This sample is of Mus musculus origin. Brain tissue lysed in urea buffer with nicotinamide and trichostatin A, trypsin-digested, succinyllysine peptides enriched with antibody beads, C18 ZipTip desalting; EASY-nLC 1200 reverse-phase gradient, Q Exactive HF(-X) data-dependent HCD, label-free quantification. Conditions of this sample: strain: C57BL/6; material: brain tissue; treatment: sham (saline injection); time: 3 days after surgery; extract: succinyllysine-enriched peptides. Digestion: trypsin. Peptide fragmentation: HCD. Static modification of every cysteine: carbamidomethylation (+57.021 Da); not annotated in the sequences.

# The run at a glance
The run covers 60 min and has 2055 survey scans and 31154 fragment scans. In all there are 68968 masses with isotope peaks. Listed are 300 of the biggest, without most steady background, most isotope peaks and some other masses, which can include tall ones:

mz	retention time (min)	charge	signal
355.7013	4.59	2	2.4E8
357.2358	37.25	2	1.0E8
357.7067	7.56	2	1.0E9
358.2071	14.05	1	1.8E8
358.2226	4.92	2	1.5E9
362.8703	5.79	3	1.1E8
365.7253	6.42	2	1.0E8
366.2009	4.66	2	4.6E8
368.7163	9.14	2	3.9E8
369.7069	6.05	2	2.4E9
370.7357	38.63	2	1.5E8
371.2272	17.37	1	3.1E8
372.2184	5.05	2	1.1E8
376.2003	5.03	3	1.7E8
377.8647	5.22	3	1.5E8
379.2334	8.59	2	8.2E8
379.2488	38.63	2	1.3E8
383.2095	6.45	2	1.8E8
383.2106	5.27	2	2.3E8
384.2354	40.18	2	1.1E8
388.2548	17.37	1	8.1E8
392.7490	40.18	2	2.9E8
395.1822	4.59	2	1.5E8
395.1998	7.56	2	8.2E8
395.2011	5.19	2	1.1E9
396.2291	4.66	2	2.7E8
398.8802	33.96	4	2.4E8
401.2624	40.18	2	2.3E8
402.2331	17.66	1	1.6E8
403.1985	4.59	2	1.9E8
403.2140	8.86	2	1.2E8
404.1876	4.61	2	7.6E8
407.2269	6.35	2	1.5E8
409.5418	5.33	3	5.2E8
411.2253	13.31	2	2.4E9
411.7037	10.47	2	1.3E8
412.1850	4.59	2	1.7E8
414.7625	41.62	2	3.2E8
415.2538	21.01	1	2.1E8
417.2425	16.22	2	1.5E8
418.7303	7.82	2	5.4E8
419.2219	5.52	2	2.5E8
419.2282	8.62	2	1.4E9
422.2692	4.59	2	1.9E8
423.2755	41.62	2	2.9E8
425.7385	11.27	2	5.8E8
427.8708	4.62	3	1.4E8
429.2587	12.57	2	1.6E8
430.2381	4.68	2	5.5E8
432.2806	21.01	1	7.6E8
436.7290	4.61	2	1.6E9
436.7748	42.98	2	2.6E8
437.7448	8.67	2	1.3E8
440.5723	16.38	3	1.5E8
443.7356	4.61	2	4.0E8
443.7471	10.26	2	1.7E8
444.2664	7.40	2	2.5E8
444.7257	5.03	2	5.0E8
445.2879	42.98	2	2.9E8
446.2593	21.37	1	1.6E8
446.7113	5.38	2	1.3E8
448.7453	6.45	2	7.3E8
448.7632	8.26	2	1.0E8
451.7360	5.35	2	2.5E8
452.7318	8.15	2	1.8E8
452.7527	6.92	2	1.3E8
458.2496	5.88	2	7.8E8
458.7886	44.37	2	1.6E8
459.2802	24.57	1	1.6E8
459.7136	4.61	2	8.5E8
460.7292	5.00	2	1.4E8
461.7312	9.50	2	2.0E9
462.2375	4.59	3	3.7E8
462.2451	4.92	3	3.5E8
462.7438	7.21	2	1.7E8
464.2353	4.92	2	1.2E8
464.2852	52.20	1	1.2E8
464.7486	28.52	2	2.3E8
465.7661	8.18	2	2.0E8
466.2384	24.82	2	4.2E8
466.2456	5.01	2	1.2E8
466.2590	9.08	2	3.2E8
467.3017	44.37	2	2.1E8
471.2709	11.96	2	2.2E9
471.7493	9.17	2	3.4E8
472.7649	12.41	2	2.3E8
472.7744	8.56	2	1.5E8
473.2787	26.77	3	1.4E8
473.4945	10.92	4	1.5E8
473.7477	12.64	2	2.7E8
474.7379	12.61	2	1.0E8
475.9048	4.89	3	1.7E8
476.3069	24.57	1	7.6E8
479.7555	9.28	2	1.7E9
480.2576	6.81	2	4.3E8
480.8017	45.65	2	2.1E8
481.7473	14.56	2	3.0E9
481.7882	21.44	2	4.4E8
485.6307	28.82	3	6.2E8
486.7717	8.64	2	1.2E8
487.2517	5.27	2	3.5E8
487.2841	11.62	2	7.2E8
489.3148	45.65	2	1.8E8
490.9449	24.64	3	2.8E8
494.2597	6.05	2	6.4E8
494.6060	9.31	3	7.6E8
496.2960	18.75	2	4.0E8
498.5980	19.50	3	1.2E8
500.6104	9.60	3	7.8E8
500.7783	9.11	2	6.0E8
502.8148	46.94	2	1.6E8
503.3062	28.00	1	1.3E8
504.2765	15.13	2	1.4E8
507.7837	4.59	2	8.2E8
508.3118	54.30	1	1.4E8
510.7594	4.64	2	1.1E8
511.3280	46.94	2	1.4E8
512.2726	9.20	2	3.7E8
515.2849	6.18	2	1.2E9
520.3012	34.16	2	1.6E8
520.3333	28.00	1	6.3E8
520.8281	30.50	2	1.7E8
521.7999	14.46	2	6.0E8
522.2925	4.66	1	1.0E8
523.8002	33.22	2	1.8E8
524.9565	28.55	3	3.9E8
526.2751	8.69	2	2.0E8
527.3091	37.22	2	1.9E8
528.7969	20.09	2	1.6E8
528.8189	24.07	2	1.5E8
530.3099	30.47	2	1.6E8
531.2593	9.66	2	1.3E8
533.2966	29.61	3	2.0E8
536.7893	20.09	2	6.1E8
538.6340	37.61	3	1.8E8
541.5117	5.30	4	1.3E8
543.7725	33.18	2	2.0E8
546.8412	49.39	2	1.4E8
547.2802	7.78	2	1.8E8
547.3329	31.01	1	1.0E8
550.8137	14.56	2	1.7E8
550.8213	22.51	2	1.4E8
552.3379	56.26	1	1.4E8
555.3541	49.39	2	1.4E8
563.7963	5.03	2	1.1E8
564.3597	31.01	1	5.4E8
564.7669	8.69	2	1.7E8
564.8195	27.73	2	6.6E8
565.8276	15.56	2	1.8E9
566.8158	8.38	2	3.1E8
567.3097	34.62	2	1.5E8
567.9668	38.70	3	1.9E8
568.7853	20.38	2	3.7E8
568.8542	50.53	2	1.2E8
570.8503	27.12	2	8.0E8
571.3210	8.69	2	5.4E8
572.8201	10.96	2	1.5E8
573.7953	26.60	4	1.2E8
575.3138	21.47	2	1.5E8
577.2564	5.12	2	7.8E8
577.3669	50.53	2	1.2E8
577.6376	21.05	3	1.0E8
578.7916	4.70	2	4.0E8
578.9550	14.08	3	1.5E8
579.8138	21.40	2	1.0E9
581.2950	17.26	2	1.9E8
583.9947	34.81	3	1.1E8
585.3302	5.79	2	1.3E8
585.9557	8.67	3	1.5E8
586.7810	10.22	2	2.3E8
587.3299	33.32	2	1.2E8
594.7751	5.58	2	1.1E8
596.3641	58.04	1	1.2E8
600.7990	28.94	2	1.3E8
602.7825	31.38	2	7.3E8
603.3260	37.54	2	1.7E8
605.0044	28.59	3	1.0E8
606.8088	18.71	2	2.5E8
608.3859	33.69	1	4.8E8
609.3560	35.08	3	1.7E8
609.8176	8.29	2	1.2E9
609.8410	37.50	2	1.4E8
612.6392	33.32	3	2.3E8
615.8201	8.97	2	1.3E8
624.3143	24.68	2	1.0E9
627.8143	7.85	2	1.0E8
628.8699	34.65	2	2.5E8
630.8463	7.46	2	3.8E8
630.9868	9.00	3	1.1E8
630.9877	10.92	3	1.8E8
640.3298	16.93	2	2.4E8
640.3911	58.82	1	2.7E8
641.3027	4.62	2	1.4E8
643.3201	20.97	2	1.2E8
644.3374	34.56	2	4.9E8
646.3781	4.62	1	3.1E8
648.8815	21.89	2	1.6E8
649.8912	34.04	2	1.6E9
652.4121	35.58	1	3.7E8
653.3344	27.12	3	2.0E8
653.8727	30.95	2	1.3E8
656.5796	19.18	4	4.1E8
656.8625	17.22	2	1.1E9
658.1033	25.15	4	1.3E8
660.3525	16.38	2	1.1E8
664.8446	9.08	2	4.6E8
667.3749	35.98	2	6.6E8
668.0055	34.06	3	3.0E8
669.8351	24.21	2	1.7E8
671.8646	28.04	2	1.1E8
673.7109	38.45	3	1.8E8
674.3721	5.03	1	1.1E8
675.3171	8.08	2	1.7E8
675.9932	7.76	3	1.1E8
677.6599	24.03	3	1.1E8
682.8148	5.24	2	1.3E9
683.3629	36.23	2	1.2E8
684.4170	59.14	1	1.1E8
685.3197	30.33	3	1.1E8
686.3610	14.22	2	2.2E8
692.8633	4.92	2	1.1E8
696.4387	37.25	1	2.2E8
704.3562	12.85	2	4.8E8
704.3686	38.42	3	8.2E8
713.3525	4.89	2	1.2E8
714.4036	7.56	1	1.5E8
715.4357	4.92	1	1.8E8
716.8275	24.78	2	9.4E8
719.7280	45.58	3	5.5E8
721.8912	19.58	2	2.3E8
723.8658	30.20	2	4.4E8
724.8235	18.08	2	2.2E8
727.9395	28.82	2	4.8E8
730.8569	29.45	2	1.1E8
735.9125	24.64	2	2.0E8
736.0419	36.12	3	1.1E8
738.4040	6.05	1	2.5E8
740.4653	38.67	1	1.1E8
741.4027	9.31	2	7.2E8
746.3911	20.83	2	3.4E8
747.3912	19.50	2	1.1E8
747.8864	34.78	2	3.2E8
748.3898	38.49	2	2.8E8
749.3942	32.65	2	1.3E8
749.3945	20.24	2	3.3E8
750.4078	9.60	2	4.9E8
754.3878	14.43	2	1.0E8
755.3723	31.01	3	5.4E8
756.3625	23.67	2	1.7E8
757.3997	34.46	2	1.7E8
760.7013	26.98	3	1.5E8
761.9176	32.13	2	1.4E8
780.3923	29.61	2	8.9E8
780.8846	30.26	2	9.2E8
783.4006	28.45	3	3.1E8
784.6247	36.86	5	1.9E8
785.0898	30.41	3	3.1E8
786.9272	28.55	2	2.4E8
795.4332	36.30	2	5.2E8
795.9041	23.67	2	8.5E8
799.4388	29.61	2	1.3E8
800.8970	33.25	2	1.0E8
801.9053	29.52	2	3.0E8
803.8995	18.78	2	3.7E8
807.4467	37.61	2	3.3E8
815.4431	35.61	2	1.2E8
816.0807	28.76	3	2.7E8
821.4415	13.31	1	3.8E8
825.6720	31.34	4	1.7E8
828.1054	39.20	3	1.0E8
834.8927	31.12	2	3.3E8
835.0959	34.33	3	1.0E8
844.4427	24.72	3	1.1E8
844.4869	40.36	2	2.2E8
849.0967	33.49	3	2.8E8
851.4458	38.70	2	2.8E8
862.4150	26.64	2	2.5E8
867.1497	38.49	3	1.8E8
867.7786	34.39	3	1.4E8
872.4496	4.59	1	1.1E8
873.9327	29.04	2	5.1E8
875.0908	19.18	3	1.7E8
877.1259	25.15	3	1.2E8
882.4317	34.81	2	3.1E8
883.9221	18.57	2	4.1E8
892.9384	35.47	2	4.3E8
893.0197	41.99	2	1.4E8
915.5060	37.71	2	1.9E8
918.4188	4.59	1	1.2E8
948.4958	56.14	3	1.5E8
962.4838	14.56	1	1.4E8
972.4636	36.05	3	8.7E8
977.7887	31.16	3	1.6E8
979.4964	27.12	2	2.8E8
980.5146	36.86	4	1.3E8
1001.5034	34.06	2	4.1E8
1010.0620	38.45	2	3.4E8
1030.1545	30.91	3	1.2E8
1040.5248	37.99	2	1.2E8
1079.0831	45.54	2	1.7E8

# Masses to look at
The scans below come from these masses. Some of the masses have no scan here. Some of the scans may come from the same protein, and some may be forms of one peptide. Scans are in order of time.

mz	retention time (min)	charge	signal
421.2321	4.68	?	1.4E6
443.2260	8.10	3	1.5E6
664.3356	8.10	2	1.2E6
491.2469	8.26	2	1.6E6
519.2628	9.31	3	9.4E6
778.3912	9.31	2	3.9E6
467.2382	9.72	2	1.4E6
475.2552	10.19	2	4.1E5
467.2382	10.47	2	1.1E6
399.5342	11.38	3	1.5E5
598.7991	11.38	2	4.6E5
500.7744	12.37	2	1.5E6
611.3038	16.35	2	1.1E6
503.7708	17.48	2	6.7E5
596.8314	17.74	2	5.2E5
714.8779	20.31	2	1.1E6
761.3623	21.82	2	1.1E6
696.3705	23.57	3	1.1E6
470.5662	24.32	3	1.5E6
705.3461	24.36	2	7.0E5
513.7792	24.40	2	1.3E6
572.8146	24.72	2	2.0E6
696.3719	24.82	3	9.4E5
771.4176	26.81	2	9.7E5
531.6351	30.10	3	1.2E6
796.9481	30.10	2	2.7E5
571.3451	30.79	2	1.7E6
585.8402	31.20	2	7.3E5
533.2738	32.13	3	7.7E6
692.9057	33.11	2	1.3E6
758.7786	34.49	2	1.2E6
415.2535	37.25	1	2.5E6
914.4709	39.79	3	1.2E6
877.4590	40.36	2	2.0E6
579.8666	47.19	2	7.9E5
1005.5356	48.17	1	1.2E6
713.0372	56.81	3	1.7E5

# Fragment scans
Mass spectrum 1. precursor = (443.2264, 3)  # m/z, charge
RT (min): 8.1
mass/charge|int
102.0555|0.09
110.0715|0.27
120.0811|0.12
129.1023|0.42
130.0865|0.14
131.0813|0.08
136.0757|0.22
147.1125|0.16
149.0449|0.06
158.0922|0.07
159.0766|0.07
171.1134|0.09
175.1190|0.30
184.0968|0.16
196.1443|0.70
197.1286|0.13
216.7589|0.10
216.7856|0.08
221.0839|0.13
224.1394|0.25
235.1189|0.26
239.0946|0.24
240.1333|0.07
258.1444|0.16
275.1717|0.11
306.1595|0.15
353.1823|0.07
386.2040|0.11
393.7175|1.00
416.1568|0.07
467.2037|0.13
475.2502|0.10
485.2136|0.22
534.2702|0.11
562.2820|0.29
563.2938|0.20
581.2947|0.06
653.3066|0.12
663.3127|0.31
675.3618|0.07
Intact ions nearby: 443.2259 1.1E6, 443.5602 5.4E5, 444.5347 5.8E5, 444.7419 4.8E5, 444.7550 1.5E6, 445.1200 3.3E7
Candidates: {"PHSYPALSAEQK": "99%"}
Peak labels: y1 (147.1125) | y2 (275.1717) | y4 (475.2502) | y5 (562.2820) | y6 (675.3618) | b2 (235.1189) | b4 (485.2136) | b6 (653.3066) | y1-18 (129.1023) | y1-17 (130.0865) | y2-17 (258.1444) | y3-18 (386.2040) | b4-18 (467.2037) | E immonium (102.0555) | H immonium (110.0715) | Y immonium (136.0757)

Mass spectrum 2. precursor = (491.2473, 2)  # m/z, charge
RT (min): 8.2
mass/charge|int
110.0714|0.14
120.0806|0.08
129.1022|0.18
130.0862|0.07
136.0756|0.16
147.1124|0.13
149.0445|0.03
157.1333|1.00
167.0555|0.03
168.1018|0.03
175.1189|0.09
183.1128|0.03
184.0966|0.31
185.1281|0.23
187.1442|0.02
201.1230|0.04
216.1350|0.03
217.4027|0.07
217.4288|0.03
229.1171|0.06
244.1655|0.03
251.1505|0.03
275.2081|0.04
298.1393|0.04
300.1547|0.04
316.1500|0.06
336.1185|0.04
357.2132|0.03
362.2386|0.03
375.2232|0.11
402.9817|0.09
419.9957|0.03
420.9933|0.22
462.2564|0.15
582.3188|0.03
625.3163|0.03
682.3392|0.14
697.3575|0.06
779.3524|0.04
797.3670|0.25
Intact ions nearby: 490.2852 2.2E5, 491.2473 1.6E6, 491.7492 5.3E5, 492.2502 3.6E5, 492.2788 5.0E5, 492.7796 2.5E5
Candidates: {"ALDGYSK(succ)K": "99%"}
Peak labels: y1 (147.1124) | y2 (375.2232) | y3 (462.2564) | y4 (625.3163) | y5 (682.3392) | y6 (797.3670) | b2 (185.1281) | b3 (300.1547) | y1-18 (129.1022) | y1-17 (130.0862) | y2-18 (357.2132) | y6-18 (779.3524) | a2 (157.1333) | int LD-28 (201.1230) | int LD (229.1171) | int SK(succ)-18 (298.1393) | int SK(succ) (316.1500) | int DGY (336.1185) | Y immonium (136.0756)

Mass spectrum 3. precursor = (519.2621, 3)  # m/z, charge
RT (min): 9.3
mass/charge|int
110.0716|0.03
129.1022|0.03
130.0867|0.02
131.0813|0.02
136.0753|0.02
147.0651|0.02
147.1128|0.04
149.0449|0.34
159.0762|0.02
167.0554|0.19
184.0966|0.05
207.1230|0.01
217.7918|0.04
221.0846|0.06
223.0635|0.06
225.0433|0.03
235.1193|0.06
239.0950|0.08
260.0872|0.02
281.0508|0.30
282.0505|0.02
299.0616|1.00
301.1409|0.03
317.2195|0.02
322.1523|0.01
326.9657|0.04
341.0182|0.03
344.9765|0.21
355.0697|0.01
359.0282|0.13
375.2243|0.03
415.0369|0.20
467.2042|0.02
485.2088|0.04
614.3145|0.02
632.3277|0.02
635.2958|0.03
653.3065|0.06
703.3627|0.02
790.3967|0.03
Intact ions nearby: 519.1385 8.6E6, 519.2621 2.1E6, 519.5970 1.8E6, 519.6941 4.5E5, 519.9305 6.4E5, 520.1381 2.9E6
Against scan 1, the neutral mass is about 228.11 Da heavier. The peaks in common include that scan's b2, b4, b6 and y1. Shifted by that mass: that scan's y4 to 703.3627 (y5 here), y5 to 790.3967 (y6 here).
Candidates: {"PHSYPALSAEQK(succ)K": "90%"}
Peak labels: y1 (147.1128) | y2 (375.2243) | y4 (632.3277) | y5 (703.3627) | y6 (790.3967) | b2 (235.1193) | b3 (322.1523) | b4 (485.2088) | b6 (653.3065) | y1-18 (129.1022) | y1-17 (130.0867) | y4-18 (614.3145) | b4-18 (467.2042) | b6-18 (635.2958) | a2 (207.1230) | H immonium (110.0716) | Y immonium (136.0753)

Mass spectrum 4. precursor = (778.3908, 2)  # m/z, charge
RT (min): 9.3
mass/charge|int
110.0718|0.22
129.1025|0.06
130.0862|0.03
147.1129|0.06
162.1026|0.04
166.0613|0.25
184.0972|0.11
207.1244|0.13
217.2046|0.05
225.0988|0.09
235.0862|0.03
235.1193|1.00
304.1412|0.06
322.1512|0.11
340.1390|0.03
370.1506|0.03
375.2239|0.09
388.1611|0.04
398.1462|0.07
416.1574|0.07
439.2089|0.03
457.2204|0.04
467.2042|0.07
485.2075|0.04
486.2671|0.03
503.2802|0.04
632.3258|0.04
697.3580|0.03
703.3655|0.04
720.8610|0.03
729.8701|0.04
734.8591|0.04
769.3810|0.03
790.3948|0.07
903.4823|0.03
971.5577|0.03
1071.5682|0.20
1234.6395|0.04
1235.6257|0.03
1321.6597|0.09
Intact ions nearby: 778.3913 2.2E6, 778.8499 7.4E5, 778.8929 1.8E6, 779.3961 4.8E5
Same neutral mass as scan 3, in a different charge state and at about the same time. Recurring here: scan 3's b2, b3, b4, y1, y2, y4, y5 and y6.
Candidates: {"PHSYPALSAEQK(succ)K": "99%"}
Peak labels: y1 (147.1129) | y2 (375.2239) | y3 (503.2802) | y4 (632.3258) | y5 (703.3655) | y6 (790.3948) | y7 (903.4823) | y9 (1071.5682) | y10 (1234.6395) | y11 (1321.6597) | y12^2 (729.8701) | b2 (235.1193) | b3 (322.1512) | b4 (485.2075) | y1-18 (129.1025) | y1-17 (130.0862) | y12-18^2 (720.8610) | b3-18 (304.1412) | b4-18 (467.2042) | a2 (207.1244) | a4 (457.2204) | p-18^2 (769.3810) | int HS (225.0988) | int HSY-18 (370.1506) | int HSY (388.1611) | H immonium (110.0718)

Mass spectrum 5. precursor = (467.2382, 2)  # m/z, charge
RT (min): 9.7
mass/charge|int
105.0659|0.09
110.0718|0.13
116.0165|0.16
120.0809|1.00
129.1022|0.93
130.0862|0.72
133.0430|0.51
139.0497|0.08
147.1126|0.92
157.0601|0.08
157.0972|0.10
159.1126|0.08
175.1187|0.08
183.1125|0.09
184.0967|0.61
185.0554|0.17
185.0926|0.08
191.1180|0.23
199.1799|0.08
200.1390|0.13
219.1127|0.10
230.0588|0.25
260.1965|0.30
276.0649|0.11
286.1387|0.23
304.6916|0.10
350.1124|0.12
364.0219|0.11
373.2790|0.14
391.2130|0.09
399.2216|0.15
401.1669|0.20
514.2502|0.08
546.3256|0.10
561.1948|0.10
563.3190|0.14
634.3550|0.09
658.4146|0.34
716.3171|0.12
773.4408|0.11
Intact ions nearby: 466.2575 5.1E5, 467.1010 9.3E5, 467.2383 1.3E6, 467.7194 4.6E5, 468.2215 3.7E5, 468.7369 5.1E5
Candidates: {"CDGK(succ)LIK": "99%"}
Peak labels: y1 (147.1126) | y2 (260.1965) | y3 (373.2790) | y5 (658.4146) | y6 (773.4408) | b2 (276.0649) | b4 (561.1948) | y1-18 (129.1022) | y1-17 (130.0862) | a1 (133.0430) | int GK(succ)L (399.2216) | int DGK(succ) (401.1669) | int DGK(succ)L (514.2502)

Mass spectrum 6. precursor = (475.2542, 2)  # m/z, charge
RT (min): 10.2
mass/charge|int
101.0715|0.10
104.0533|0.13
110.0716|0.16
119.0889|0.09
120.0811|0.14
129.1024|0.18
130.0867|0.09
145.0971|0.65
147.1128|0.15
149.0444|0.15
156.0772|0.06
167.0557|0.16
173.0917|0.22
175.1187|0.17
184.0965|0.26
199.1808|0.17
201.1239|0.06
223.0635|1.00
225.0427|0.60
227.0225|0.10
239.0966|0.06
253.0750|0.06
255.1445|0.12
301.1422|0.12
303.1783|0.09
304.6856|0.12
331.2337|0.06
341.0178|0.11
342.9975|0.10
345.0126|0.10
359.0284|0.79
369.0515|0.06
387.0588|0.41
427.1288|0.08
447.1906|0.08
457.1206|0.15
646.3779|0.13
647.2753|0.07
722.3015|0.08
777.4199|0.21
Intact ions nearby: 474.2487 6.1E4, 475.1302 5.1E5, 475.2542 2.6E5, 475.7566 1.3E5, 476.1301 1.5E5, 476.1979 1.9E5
Candidates: {"TAMSK(succ)LAK": "99%"}
Peak labels: y1 (147.1128) | y3 (331.2337) | y5 (646.3779) | y6 (777.4199) | b2 (173.0917) | y1-18 (129.1024) | y1-17 (130.0867) | y2-17 (201.1239) | a2 (145.0971) | int MSK(succ) (447.1906) | M immonium (104.0533)

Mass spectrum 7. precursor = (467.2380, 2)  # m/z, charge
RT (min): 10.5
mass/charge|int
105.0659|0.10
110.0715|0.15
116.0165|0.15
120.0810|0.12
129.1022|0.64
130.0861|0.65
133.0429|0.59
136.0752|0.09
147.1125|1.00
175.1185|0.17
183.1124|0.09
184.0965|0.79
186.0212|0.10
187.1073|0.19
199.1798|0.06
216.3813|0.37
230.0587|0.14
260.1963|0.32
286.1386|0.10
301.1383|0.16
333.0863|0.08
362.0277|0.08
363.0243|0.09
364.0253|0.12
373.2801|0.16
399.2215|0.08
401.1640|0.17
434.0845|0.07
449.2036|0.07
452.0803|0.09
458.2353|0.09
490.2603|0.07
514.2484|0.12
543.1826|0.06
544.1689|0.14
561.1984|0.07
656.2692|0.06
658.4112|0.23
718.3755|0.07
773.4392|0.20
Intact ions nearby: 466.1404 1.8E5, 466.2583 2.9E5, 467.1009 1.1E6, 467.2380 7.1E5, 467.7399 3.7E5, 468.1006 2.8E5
Same precursor as scan 5. Recurring here: that scan's b4, y1, y2, y3, y5 and y6.
Candidates: {"CDGK(succ)LIK": "99%"}
Peak labels: y1 (147.1125) | y2 (260.1963) | y3 (373.2801) | y5 (658.4112) | y6 (773.4392) | b3 (333.0863) | b4 (561.1984) | y1-18 (129.1022) | y1-17 (130.0861) | b4-18 (543.1826) | b4-17 (544.1689) | b5-18 (656.2692) | a1 (133.0429) | p-18^2 (458.2353) | int GK(succ) (286.1386) | int GK(succ)L (399.2215) | int DGK(succ) (401.1640) | int DGK(succ)L (514.2484)

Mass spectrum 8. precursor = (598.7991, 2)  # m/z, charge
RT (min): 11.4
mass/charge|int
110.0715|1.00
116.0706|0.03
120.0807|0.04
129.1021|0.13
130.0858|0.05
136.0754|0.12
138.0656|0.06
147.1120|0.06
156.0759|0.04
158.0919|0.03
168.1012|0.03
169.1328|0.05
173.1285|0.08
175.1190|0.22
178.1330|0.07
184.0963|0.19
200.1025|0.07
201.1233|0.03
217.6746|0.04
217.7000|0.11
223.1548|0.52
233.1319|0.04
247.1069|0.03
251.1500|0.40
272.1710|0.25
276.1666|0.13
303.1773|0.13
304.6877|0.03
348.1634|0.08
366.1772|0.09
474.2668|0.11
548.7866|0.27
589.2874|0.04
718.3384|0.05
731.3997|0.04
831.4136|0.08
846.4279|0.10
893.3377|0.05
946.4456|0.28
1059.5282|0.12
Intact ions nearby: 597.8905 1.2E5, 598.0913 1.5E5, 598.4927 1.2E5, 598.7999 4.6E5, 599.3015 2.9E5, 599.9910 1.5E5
Candidates: {"HLDIEDK(succ)AR": "99%"}
Peak labels: y1 (175.1190) | y3 (474.2668) | y4 (589.2874) | y5 (718.3384) | y6 (831.4136) | y7 (946.4456) | y8 (1059.5282) | b2 (251.1500) | b3 (366.1772) | y1-17 (158.0919) | b3-18 (348.1634) | a2 (223.1548) | H immonium (110.0715)

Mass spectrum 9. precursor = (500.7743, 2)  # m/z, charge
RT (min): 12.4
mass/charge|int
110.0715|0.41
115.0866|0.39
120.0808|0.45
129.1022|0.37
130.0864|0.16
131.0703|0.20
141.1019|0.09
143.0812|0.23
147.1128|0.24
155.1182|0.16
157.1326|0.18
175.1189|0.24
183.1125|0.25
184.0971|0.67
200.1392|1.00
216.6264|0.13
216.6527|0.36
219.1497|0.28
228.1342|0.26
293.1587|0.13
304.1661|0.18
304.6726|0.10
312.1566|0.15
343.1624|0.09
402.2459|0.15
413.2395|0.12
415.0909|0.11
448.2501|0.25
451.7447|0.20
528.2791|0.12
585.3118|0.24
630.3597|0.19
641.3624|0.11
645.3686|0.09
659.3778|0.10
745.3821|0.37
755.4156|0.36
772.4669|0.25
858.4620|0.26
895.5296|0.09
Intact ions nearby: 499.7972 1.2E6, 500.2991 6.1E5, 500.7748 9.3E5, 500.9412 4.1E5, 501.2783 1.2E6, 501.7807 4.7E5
Candidates: {"AALDK(succ)NLR": "90%"}
Peak labels: y1 (175.1189) | y3 (402.2459) | y4 (630.3597) | y5 (745.3821) | y6 (858.4620) | b2 (143.0812) | a2 (115.0866)

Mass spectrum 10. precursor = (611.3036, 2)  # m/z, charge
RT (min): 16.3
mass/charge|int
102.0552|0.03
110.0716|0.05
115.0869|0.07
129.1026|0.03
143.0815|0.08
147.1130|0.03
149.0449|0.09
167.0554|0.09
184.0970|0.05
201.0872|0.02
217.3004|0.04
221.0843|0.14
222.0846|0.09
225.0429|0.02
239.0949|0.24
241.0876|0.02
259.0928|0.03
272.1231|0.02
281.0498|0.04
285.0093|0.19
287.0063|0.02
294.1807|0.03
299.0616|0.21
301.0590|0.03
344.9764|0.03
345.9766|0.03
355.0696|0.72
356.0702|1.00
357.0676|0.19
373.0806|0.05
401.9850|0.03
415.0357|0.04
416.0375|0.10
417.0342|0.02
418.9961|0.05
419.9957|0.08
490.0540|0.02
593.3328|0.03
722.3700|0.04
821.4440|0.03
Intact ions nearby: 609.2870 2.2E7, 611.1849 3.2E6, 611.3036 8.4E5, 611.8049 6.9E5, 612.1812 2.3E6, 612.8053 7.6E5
Candidates: {"AAEEVEAK(succ)FK": "90%"}
Peak labels: y1 (147.1130) | y2 (294.1807) | y4 (593.3328) | y5 (722.3700) | y6 (821.4440) | b2 (143.0815) | b3 (272.1231) | y1-18 (129.1026) | a2 (115.0869) | E immonium (102.0552)

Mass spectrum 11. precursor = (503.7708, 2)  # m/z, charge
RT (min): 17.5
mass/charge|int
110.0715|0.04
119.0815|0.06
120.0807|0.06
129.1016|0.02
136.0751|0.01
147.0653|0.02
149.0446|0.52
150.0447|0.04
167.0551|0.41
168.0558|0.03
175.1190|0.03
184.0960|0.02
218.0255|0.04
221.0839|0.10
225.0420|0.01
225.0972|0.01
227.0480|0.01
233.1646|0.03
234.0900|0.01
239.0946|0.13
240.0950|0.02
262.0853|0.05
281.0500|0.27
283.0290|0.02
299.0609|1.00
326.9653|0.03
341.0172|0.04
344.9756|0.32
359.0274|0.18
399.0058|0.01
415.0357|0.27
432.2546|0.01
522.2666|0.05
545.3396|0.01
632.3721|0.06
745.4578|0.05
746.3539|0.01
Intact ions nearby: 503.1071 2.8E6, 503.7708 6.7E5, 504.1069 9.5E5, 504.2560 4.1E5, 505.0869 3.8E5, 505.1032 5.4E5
Candidates: {"TCISLAVSR": "85%"}
Peak labels: y1 (175.1190) | y4 (432.2546) | y5 (545.3396) | y6 (632.3721) | y7 (745.4578) | b2 (262.0853) | a2 (234.0900)

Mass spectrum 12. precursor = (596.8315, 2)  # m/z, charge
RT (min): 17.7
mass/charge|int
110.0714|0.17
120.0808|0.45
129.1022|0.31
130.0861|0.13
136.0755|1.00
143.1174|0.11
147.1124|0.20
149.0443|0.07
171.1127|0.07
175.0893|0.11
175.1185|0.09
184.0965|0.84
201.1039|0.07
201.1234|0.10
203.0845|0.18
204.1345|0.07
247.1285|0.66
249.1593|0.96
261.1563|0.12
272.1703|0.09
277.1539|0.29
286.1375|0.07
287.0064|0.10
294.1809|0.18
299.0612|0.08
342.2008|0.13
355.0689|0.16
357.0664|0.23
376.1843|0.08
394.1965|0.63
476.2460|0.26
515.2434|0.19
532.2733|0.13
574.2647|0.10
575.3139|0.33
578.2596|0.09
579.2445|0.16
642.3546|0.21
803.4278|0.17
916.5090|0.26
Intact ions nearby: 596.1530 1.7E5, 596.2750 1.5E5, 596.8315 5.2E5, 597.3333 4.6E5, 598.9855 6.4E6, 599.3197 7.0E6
Candidates: {"YILK(succ)VSQGGK": "99%"}
Peak labels: y1 (147.1124) | y2 (204.1345) | y3 (261.1563) | y5 (476.2460) | y6 (575.3139) | y7 (803.4278) | y8 (916.5090) | b2 (277.1539) | y1-18 (129.1022) | y1-17 (130.0861) | a2 (249.1593) | Y immonium (136.0755)

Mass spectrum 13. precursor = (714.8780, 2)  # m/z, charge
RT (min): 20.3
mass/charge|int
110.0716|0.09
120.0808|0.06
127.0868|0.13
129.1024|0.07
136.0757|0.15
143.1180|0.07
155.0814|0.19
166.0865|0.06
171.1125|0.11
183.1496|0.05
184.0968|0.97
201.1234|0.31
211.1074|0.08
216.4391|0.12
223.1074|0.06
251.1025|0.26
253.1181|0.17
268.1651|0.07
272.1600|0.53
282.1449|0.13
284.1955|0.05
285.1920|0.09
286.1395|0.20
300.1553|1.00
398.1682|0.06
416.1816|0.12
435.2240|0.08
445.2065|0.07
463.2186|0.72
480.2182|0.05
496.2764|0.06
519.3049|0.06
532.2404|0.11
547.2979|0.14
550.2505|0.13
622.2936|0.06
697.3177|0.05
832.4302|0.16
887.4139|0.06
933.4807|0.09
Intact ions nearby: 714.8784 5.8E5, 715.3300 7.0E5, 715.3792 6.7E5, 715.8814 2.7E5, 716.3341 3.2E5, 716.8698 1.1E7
Candidates: {"VAEELALEQAK(succ)K": "50%", "VAEELALEQAKK(succ)": "10%"}
The peaks do not settle the modification site.
Peak labels, taking the likeliest candidate: b2 (171.1125) | b3 (300.1553) | y1-18 (129.1024) | b3-18 (282.1449) | a2 (143.1180) | a3 (272.1600)

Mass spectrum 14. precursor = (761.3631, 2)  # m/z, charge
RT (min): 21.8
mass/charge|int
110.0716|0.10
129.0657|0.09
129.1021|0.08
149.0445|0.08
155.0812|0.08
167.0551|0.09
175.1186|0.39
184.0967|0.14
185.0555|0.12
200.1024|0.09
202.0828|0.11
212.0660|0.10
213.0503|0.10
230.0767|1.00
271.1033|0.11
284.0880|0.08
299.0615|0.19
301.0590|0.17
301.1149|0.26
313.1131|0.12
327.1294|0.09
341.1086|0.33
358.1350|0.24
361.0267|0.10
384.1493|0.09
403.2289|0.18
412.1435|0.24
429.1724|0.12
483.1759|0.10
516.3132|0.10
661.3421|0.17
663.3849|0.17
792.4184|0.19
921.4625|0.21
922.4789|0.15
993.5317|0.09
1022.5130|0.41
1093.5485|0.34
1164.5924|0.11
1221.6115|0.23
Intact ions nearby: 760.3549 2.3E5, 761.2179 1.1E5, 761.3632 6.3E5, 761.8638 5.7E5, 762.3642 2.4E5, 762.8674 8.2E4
Candidates: {"DNAGAATEEFIK(succ)R": "99%"}
Peak labels: y1 (175.1186) | y2 (403.2289) | y3 (516.3132) | y4 (663.3849) | y5 (792.4184) | y6 (921.4625) | y7 (1022.5130) | y8 (1093.5485) | y9 (1164.5924) | y10 (1221.6115) | b2 (230.0767) | b3 (301.1149) | b4 (358.1350) | b5 (429.1724) | b2-18 (212.0660) | b2-17 (213.0503) | b3-17 (284.0880) | b4-17 (341.1086) | b5-17 (412.1435) | a2 (202.0828) | int AG (129.0657) | int AGA (200.1024)

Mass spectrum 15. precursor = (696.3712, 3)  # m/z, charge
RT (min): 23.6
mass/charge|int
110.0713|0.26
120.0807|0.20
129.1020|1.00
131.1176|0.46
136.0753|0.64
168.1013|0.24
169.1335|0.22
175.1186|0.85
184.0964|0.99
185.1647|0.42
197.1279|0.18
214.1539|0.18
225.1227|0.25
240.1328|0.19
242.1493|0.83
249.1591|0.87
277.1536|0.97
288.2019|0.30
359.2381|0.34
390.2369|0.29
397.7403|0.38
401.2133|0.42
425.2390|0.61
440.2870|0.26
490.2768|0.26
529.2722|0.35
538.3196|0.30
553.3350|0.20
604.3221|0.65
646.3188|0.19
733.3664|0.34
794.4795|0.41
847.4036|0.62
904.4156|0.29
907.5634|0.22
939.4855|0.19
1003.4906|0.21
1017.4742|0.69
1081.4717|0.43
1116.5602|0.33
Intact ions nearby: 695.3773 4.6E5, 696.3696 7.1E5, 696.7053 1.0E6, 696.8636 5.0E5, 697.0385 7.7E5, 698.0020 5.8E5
Candidates: {"LQKPVK(succ)IVSM(ox)NENMALR": "98%"}
Peak labels: y1 (175.1186) | y2 (288.2019) | y3 (359.2381) | y4 (490.2768) | y5 (604.3221) | y6 (733.3664) | y7 (847.4036) | y9 (1081.4717) | b2 (242.1493) | b6 (794.4795) | b6^2 (397.7403) | b7 (907.5634) | y9-64 (1017.4742) | b2-17 (225.1227) | a2 (214.1539) | int PVK(succ) (425.2390) | int PVK(succ)I (538.3196) | int KPVK(succ) (553.3350)

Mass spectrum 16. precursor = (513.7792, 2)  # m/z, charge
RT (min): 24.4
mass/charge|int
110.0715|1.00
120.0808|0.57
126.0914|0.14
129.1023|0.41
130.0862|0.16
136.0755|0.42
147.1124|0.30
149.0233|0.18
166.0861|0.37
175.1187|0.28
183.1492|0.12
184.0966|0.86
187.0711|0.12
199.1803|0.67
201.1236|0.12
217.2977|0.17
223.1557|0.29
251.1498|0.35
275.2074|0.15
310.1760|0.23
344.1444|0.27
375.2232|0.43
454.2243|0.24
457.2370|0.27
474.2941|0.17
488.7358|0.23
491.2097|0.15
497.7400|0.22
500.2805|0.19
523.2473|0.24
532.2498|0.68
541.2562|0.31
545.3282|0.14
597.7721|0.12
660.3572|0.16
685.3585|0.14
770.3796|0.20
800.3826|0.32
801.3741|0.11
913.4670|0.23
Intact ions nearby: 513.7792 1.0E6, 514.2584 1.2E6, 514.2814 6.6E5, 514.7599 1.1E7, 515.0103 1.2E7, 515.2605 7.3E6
Candidates: {"ILDK(succ)FYK": "98%"}
Peak labels: y1 (147.1124) | y2 (310.1760) | y4 (685.3585) | y5 (800.3826) | y6 (913.4670) | y1-18 (129.1023) | y1-17 (130.0862) | a2 (199.1803) | int DK(succ)F (491.2097) | F immonium (120.0808) | Y immonium (136.0755)

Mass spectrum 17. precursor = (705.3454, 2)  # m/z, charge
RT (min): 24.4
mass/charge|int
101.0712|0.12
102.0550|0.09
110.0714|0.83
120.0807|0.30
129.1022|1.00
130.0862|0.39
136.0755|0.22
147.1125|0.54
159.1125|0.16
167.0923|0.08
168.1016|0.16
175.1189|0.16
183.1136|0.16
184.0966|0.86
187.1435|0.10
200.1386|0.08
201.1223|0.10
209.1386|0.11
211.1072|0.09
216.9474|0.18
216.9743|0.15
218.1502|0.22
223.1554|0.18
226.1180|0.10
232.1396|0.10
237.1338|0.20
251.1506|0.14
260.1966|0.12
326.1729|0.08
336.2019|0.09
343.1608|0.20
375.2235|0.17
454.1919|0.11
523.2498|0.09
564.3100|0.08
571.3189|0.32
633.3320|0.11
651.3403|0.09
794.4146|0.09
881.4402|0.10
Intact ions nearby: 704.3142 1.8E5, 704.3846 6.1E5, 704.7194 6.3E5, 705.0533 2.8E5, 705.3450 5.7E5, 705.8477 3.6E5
Candidates: {"K(succ)NWSHYSFLK": "99%"}
Peak labels: y1 (147.1125) | y2 (260.1966) | y6 (794.4146) | b2 (343.1608) | y1-18 (129.1022) | y1-17 (130.0862) | a1 (201.1223) | H immonium (110.0714) | F immonium (120.0807) | Y immonium (136.0755)

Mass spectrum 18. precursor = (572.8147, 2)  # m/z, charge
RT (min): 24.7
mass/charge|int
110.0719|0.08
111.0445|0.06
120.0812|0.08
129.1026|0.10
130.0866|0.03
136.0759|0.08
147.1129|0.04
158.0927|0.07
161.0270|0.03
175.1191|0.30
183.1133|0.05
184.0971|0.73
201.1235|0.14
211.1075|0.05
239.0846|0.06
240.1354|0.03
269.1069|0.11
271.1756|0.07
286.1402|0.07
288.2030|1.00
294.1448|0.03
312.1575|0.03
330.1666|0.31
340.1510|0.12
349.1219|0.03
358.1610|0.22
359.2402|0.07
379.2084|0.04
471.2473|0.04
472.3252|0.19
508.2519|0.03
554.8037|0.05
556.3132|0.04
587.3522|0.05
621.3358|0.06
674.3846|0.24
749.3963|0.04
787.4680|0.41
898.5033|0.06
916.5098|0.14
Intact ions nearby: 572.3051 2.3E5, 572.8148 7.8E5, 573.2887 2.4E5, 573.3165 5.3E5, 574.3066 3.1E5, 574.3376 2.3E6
Candidates: {"K(succ)ELSDIALR": "99%"}
Peak labels: y1 (175.1191) | y2 (288.2030) | y3 (359.2402) | y4 (472.3252) | y5 (587.3522) | y6 (674.3846) | y7 (787.4680) | y8 (916.5098) | b2 (358.1610) | b3 (471.2473) | y1-17 (158.0927) | y2-17 (271.1756) | y8-18 (898.5033) | b2-18 (340.1510) | a1 (201.1235) | a2 (330.1666)

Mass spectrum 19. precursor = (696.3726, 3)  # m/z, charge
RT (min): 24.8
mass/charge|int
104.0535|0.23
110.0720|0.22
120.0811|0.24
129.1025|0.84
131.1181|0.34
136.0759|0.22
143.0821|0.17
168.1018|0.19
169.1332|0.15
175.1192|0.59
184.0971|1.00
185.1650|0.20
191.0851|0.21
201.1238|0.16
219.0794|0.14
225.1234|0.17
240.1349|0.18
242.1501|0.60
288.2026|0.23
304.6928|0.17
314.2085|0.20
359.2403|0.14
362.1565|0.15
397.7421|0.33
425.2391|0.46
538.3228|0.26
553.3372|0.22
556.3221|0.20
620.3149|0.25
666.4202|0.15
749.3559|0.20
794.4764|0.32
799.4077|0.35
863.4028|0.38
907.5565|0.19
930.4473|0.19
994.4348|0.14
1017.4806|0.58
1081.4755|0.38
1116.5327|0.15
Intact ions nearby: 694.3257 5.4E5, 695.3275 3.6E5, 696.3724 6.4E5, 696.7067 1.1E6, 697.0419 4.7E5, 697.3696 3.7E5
The same precursor as scan 15. A modification may sit on another residue here, which would move the fragments between the two sites. Shared peaks include scan 15's b2, b6, b6^2, b7, y1, y2, y3 and y9.
Candidates: {"LQKPVK(succ)IVSMNENM(ox)ALR": "95%"}
Peak labels: y1 (175.1192) | y2 (288.2026) | y3 (359.2403) | y5 (620.3149) | y6 (749.3559) | y7 (863.4028) | y8 (994.4348) | y9 (1081.4755) | b2 (242.1501) | b6 (794.4764) | b6^2 (397.7421) | b7 (907.5565) | y5-64 (556.3221) | y7-64 (799.4077) | y8-64 (930.4473) | y9-64 (1017.4806) | b2-17 (225.1234) | b9-18^2 (538.3228) | int PVK(succ) (425.2391) | int KPVK(succ) (553.3372) | M immonium (104.0535)

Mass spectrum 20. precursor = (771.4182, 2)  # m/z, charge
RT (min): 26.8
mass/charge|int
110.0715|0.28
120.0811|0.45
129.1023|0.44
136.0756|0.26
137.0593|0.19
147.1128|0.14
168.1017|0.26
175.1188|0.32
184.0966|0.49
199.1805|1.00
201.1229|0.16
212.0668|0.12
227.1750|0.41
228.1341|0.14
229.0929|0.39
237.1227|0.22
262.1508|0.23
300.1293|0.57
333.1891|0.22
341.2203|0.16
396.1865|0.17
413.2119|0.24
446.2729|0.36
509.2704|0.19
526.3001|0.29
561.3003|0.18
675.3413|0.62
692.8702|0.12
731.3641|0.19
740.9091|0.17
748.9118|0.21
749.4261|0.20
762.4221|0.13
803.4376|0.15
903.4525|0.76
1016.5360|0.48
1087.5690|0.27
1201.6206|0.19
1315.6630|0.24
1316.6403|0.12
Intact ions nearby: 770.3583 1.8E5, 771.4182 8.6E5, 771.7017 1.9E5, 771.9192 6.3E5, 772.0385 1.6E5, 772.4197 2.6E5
Candidates: {"LINNAIK(succ)NDLASR": "99%"}
Peak labels: y1 (175.1188) | y2 (262.1508) | y3 (333.1891) | y4 (446.2729) | y5 (561.3003) | y6 (675.3413) | y7 (903.4525) | y8 (1016.5360) | y9 (1087.5690) | y10 (1201.6206) | y11 (1315.6630) | b2 (227.1750) | b3 (341.2203) | b5 (526.3001) | b5-17 (509.2704) | a2 (199.1805) | int IN (228.1341) | int NN (229.0929) | int NNA (300.1293) | int INNA (413.2119)

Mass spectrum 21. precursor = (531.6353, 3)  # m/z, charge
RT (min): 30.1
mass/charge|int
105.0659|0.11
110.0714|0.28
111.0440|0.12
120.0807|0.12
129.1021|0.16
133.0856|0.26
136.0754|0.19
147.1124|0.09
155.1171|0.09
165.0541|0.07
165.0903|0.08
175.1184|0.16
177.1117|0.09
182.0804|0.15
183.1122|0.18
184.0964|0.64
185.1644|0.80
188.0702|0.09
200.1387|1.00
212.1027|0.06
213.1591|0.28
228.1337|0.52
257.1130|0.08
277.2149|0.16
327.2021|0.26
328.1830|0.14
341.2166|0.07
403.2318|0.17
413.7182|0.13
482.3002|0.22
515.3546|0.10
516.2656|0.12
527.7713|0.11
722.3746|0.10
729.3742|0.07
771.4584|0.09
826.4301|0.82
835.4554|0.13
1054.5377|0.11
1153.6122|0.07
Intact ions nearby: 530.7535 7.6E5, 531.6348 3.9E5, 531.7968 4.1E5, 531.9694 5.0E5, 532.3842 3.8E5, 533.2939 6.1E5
Candidates: {"VLNIVK(succ)PNVGHFR": "99%"}
Peak labels: y1 (175.1184) | y4 (516.2656) | y6 (729.3742) | y7 (826.4301) | y7^2 (413.7182) | y8 (1054.5377) | y8^2 (527.7713) | y9 (1153.6122) | b2 (213.1591) | b3 (327.2021) | a2 (185.1644) | int LNI (341.2166) | H immonium (110.0714) | F immonium (120.0807)

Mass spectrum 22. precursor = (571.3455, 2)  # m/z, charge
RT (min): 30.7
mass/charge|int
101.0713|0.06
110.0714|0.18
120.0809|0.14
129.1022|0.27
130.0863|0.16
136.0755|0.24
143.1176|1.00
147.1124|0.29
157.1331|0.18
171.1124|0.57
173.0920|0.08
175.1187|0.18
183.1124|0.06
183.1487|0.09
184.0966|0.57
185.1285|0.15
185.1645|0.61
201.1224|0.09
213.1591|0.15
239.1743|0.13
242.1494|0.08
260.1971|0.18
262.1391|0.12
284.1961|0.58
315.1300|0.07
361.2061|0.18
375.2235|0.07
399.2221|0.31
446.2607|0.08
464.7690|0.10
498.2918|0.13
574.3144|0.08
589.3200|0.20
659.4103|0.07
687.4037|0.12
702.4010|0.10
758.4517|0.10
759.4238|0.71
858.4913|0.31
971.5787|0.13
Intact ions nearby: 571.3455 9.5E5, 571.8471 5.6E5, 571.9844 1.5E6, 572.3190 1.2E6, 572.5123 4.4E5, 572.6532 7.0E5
Candidates: {"GILVGIK(succ)VDK": "99%"}
Peak labels: y1 (147.1124) | y2 (262.1391) | y3 (361.2061) | y4 (589.3200) | y5 (702.4010) | y6 (759.4238) | y7 (858.4913) | y8 (971.5787) | b2 (171.1124) | b3 (284.1961) | b9^2 (498.2918) | y1-18 (129.1022) | y1-17 (130.0863) | a2 (143.1176) | int LV-28 (185.1645) | int LV (213.1591) | int GIK(succ) (399.2221)

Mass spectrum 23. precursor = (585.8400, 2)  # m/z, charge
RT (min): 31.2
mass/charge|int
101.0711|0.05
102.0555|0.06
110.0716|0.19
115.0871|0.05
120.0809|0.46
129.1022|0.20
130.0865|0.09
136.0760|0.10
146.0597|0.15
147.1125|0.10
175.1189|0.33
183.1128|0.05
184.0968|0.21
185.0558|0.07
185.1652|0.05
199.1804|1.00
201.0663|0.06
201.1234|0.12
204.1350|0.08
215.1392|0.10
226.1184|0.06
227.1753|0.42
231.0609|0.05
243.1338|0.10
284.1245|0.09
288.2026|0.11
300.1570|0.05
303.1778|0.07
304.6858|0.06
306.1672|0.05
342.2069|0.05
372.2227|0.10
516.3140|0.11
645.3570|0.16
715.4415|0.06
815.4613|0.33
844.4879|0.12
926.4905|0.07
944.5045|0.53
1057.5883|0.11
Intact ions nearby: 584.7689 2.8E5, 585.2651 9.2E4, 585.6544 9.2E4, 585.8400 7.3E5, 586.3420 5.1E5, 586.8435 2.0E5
Candidates: {"ILEGLEK(succ)LR": "99%"}
Peak labels: y1 (175.1189) | y2 (288.2026) | y3 (516.3140) | y4 (645.3570) | y6 (815.4613) | y7 (944.5045) | y8 (1057.5883) | b2 (227.1753) | y7-18 (926.4905) | a2 (199.1804) | int LE-28 (215.1392) | int LE (243.1338) | int LEG (300.1570) | E immonium (102.0555)

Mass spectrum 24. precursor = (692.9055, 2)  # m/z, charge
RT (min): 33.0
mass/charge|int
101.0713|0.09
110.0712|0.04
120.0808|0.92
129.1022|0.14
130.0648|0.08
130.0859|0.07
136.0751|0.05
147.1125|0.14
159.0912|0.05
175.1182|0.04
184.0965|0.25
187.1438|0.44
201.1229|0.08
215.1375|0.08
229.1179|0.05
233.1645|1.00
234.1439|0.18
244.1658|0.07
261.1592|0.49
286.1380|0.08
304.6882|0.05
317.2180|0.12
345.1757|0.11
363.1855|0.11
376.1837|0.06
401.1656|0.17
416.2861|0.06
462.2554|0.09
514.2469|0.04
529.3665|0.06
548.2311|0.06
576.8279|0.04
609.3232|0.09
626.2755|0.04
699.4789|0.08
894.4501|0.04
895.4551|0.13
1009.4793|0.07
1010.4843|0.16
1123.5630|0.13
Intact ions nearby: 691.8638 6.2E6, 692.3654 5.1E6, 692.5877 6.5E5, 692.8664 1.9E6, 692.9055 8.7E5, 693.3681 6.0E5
Candidates: {"TIQDK(succ)GILVGIK": "99%"}
Peak labels: y1 (147.1125) | y3 (317.2180) | y4 (416.2861) | y5 (529.3665) | y7 (699.4789) | b2 (215.1375) | y1-18 (129.1022) | y1-17 (130.0859) | y10-18^2 (576.8279) | a2 (187.1438) | Q immonium (101.0713)

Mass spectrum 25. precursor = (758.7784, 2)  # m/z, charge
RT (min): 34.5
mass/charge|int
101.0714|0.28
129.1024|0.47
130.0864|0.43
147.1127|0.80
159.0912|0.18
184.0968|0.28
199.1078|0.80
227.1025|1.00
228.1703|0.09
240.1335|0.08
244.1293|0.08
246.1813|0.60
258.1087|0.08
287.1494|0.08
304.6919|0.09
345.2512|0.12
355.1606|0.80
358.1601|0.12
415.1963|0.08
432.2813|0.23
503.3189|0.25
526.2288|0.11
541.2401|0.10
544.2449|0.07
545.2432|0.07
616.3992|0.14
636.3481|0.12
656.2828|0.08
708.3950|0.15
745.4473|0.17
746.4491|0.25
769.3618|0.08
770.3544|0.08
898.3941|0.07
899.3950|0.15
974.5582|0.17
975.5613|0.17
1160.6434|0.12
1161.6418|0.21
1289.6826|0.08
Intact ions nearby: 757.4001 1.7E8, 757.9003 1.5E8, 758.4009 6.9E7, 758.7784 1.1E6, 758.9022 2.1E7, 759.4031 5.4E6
Candidates: none found

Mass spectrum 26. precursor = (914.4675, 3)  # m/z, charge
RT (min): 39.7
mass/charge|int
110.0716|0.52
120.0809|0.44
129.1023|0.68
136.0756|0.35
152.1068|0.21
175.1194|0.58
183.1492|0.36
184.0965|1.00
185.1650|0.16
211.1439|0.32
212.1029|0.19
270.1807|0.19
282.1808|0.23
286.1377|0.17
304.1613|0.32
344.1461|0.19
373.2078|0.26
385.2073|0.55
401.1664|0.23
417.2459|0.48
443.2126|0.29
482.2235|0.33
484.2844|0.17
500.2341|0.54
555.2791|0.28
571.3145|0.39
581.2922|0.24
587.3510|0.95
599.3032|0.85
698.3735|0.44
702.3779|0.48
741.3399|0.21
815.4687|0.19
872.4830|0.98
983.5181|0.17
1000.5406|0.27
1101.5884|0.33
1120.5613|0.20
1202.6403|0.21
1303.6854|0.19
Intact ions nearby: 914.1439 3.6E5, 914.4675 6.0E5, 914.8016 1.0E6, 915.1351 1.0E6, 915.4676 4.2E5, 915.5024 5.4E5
Candidates: {"VDK(succ)GVVPLAGTDGETTTQGLDGLLER": "99%"}
Peak labels: y1 (175.1194) | y2 (304.1613) | y3 (417.2459) | y5 (587.3510) | y6 (702.3779) | y7 (815.4687) | y8 (872.4830) | y9 (1000.5406) | y10 (1101.5884) | y11 (1202.6403) | y12 (1303.6854) | b3 (443.2126) | b4 (500.2341) | b5 (599.3032) | b6 (698.3735) | y9-17 (983.5181) | b4-18 (482.2235) | b5-18 (581.2922) | int PL-28 (183.1492) | int PL (211.1439) | int PLA (282.1808) | int K(succ)G (286.1377) | int DK(succ) (344.1461) | int K(succ)GV (385.2073) | int DK(succ)G (401.1664) | int PLAGTD (555.2791)

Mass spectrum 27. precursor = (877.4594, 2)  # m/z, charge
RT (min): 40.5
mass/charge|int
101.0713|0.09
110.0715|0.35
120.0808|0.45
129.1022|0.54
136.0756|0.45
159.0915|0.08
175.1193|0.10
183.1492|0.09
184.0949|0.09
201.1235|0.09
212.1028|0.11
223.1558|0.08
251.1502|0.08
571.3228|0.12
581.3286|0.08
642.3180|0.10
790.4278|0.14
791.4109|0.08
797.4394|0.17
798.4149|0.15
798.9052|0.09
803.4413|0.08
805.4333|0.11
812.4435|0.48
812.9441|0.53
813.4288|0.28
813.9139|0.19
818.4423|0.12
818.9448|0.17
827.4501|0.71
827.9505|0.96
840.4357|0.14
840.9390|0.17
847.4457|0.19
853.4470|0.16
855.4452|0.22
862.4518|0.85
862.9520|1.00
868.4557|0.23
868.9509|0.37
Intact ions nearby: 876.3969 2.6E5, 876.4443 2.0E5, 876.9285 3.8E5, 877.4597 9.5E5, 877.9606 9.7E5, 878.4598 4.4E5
Candidates: no confident match

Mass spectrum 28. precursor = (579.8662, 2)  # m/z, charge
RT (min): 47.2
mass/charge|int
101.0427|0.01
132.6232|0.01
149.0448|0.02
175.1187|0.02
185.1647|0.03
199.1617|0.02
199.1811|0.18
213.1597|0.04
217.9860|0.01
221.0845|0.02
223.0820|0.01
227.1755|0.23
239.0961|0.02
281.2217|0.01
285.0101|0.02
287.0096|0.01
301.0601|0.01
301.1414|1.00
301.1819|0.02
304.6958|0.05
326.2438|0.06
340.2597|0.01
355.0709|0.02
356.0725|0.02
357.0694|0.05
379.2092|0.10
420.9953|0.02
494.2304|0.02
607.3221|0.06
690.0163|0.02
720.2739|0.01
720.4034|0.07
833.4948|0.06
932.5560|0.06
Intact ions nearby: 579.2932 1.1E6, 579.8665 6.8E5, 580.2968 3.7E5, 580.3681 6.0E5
Candidates: {"LLVLLLDGFR": "99%"}
Peak labels: y1 (175.1187) | y3 (379.2092) | y4 (494.2304) | y5 (607.3221) | y6 (720.4034) | y7 (833.4948) | y8 (932.5560) | b2 (227.1755) | b3 (326.2438) | a2 (199.1811) | int LLL (340.2597)

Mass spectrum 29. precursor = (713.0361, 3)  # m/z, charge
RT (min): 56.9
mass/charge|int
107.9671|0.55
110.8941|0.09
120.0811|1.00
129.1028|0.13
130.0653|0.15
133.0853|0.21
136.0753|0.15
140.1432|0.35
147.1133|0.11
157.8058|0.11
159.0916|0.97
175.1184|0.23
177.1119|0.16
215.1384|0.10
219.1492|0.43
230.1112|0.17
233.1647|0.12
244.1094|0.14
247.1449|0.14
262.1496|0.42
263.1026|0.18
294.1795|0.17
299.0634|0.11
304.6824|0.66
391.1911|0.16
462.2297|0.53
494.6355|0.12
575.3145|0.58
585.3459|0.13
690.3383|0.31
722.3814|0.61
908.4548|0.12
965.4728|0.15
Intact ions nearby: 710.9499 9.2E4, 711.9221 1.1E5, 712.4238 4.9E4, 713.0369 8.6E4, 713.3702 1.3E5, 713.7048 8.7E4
Candidates: {"FVSPLTLVADEGWFIAESR": "99%"}
Peak labels: y1 (175.1184) | y2 (262.1496) | y3 (391.1911) | y4 (462.2297) | y5 (575.3145) | y6 (722.3814) | y7 (908.4548) | y8 (965.4728) | y12^2 (690.3383) | b2 (247.1449) | a2 (219.1492) | int LT (215.1384) | int GW (244.1094) | F immonium (120.0811) | W immonium (159.0916)

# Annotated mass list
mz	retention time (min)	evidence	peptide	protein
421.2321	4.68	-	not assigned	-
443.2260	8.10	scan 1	PHSYPALSAEQK	Aldoc
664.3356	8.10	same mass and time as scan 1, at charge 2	PHSYPALSAEQK	Aldoc
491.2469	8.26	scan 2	ALDGYSK(succ)K	Ap2a1 (or a close relative)
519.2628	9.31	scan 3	PHSYPALSAEQK(succ)K	Aldoc
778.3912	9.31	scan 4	PHSYPALSAEQK(succ)K	Aldoc
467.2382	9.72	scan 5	CDGK(succ)LIK	Tamm41
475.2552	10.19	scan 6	TAMSK(succ)LAK	Map1a
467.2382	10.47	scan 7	CDGK(succ)LIK	Tamm41
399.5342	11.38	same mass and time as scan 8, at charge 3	HLDIEDK(succ)AR	Chchd3
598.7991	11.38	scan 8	HLDIEDK(succ)AR	Chchd3
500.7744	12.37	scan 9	AALDK(succ)NLR	Tamm41
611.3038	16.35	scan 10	AAEEVEAK(succ)FK	Chchd3
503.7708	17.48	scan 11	TCISLAVSR	Ap2a1
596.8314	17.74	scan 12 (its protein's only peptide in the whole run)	YILK(succ)VSQGGK	Ctsd (rests on one peptide)
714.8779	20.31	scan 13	VAEELALEQAK(succ)K (only a guess)	Chchd3, if the peptide is right
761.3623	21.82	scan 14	DNAGAATEEFIK(succ)R	Aldoc
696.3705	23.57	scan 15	LQKPVK(succ)IVSM(ox)NENMALR	Tamm41
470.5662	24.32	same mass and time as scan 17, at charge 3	K(succ)NWSHYSFLK	Tamm41
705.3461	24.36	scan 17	K(succ)NWSHYSFLK	Tamm41
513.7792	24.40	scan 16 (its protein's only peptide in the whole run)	ILDK(succ)FYK	Supv3l1 (rests on one peptide)
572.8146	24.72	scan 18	K(succ)ELSDIALR	Aldoc
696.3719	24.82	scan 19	LQKPVK(succ)IVSMNENM(ox)ALR	Tamm41
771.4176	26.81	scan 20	LINNAIK(succ)NDLASR	Ap2a1 (or a close relative)
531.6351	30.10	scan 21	VLNIVK(succ)PNVGHFR	Tamm41
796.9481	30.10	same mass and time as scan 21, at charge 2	VLNIVK(succ)PNVGHFR	Tamm41
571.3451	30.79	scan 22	GILVGIK(succ)VDK	Aldoc
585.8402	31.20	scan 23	ILEGLEK(succ)LR	Map1a
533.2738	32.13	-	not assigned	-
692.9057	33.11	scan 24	TIQDK(succ)GILVGIK	Aldoc
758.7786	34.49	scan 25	not assigned	-
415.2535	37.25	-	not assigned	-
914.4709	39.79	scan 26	VDK(succ)GVVPLAGTDGETTTQGLDGLLER	Aldoc
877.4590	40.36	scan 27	not assigned	-
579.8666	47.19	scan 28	LLVLLLDGFR	Enpp6
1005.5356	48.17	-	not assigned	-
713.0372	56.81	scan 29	FVSPLTLVADEGWFIAESR	Enpp6

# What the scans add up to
- Scans 1, 3, 4, 14, 18, 22, 24 and 26: 7 peptides of Fructose-bisphosphate aldolase C (Aldoc, P05063). These scans cover residues 2-22, 97-134 and 319-331 of its 363 residues.
- Scans 2, 11 and 20: 3 peptides of AP-2 complex subunit alpha-1 (Ap2a1, P17426). These scans cover residues 49-56, 111-123 and 224-232 of its 977 residues. 2 of the peptides could also come from a close relative.
- Scans 5, 7, 9, 15, 17, 19 and 21: 5 peptides of Phosphatidate cytidylyltransferase, mitochondrial (Tamm41, Q3TUH1). These scans cover residues 68-77, 103-109, 134-158 and 201-213 of its 337 residues.
- Scans 6 and 23: 2 peptides of Microtubule-associated protein 1A (Map1a, Q9QYR6). These scans cover residues 276-284 and 329-336 of its 2776 residues.
- Scans 8 and 10: 2 peptides of Coiled-coil-helix-coiled-coil-helix domain containing 3 (Chchd3, D3Z0L4). These scans cover residues 122-130 and 171-180 of its 192 residues. Scan 13 may belong here too.
- Scans 28 and 29: 2 peptides of Glycerophosphocholine cholinephosphodiesterase ENPP6 (Enpp6, Q8BGN3). These scans cover residues 26-35 and 315-333 of its 440 residues.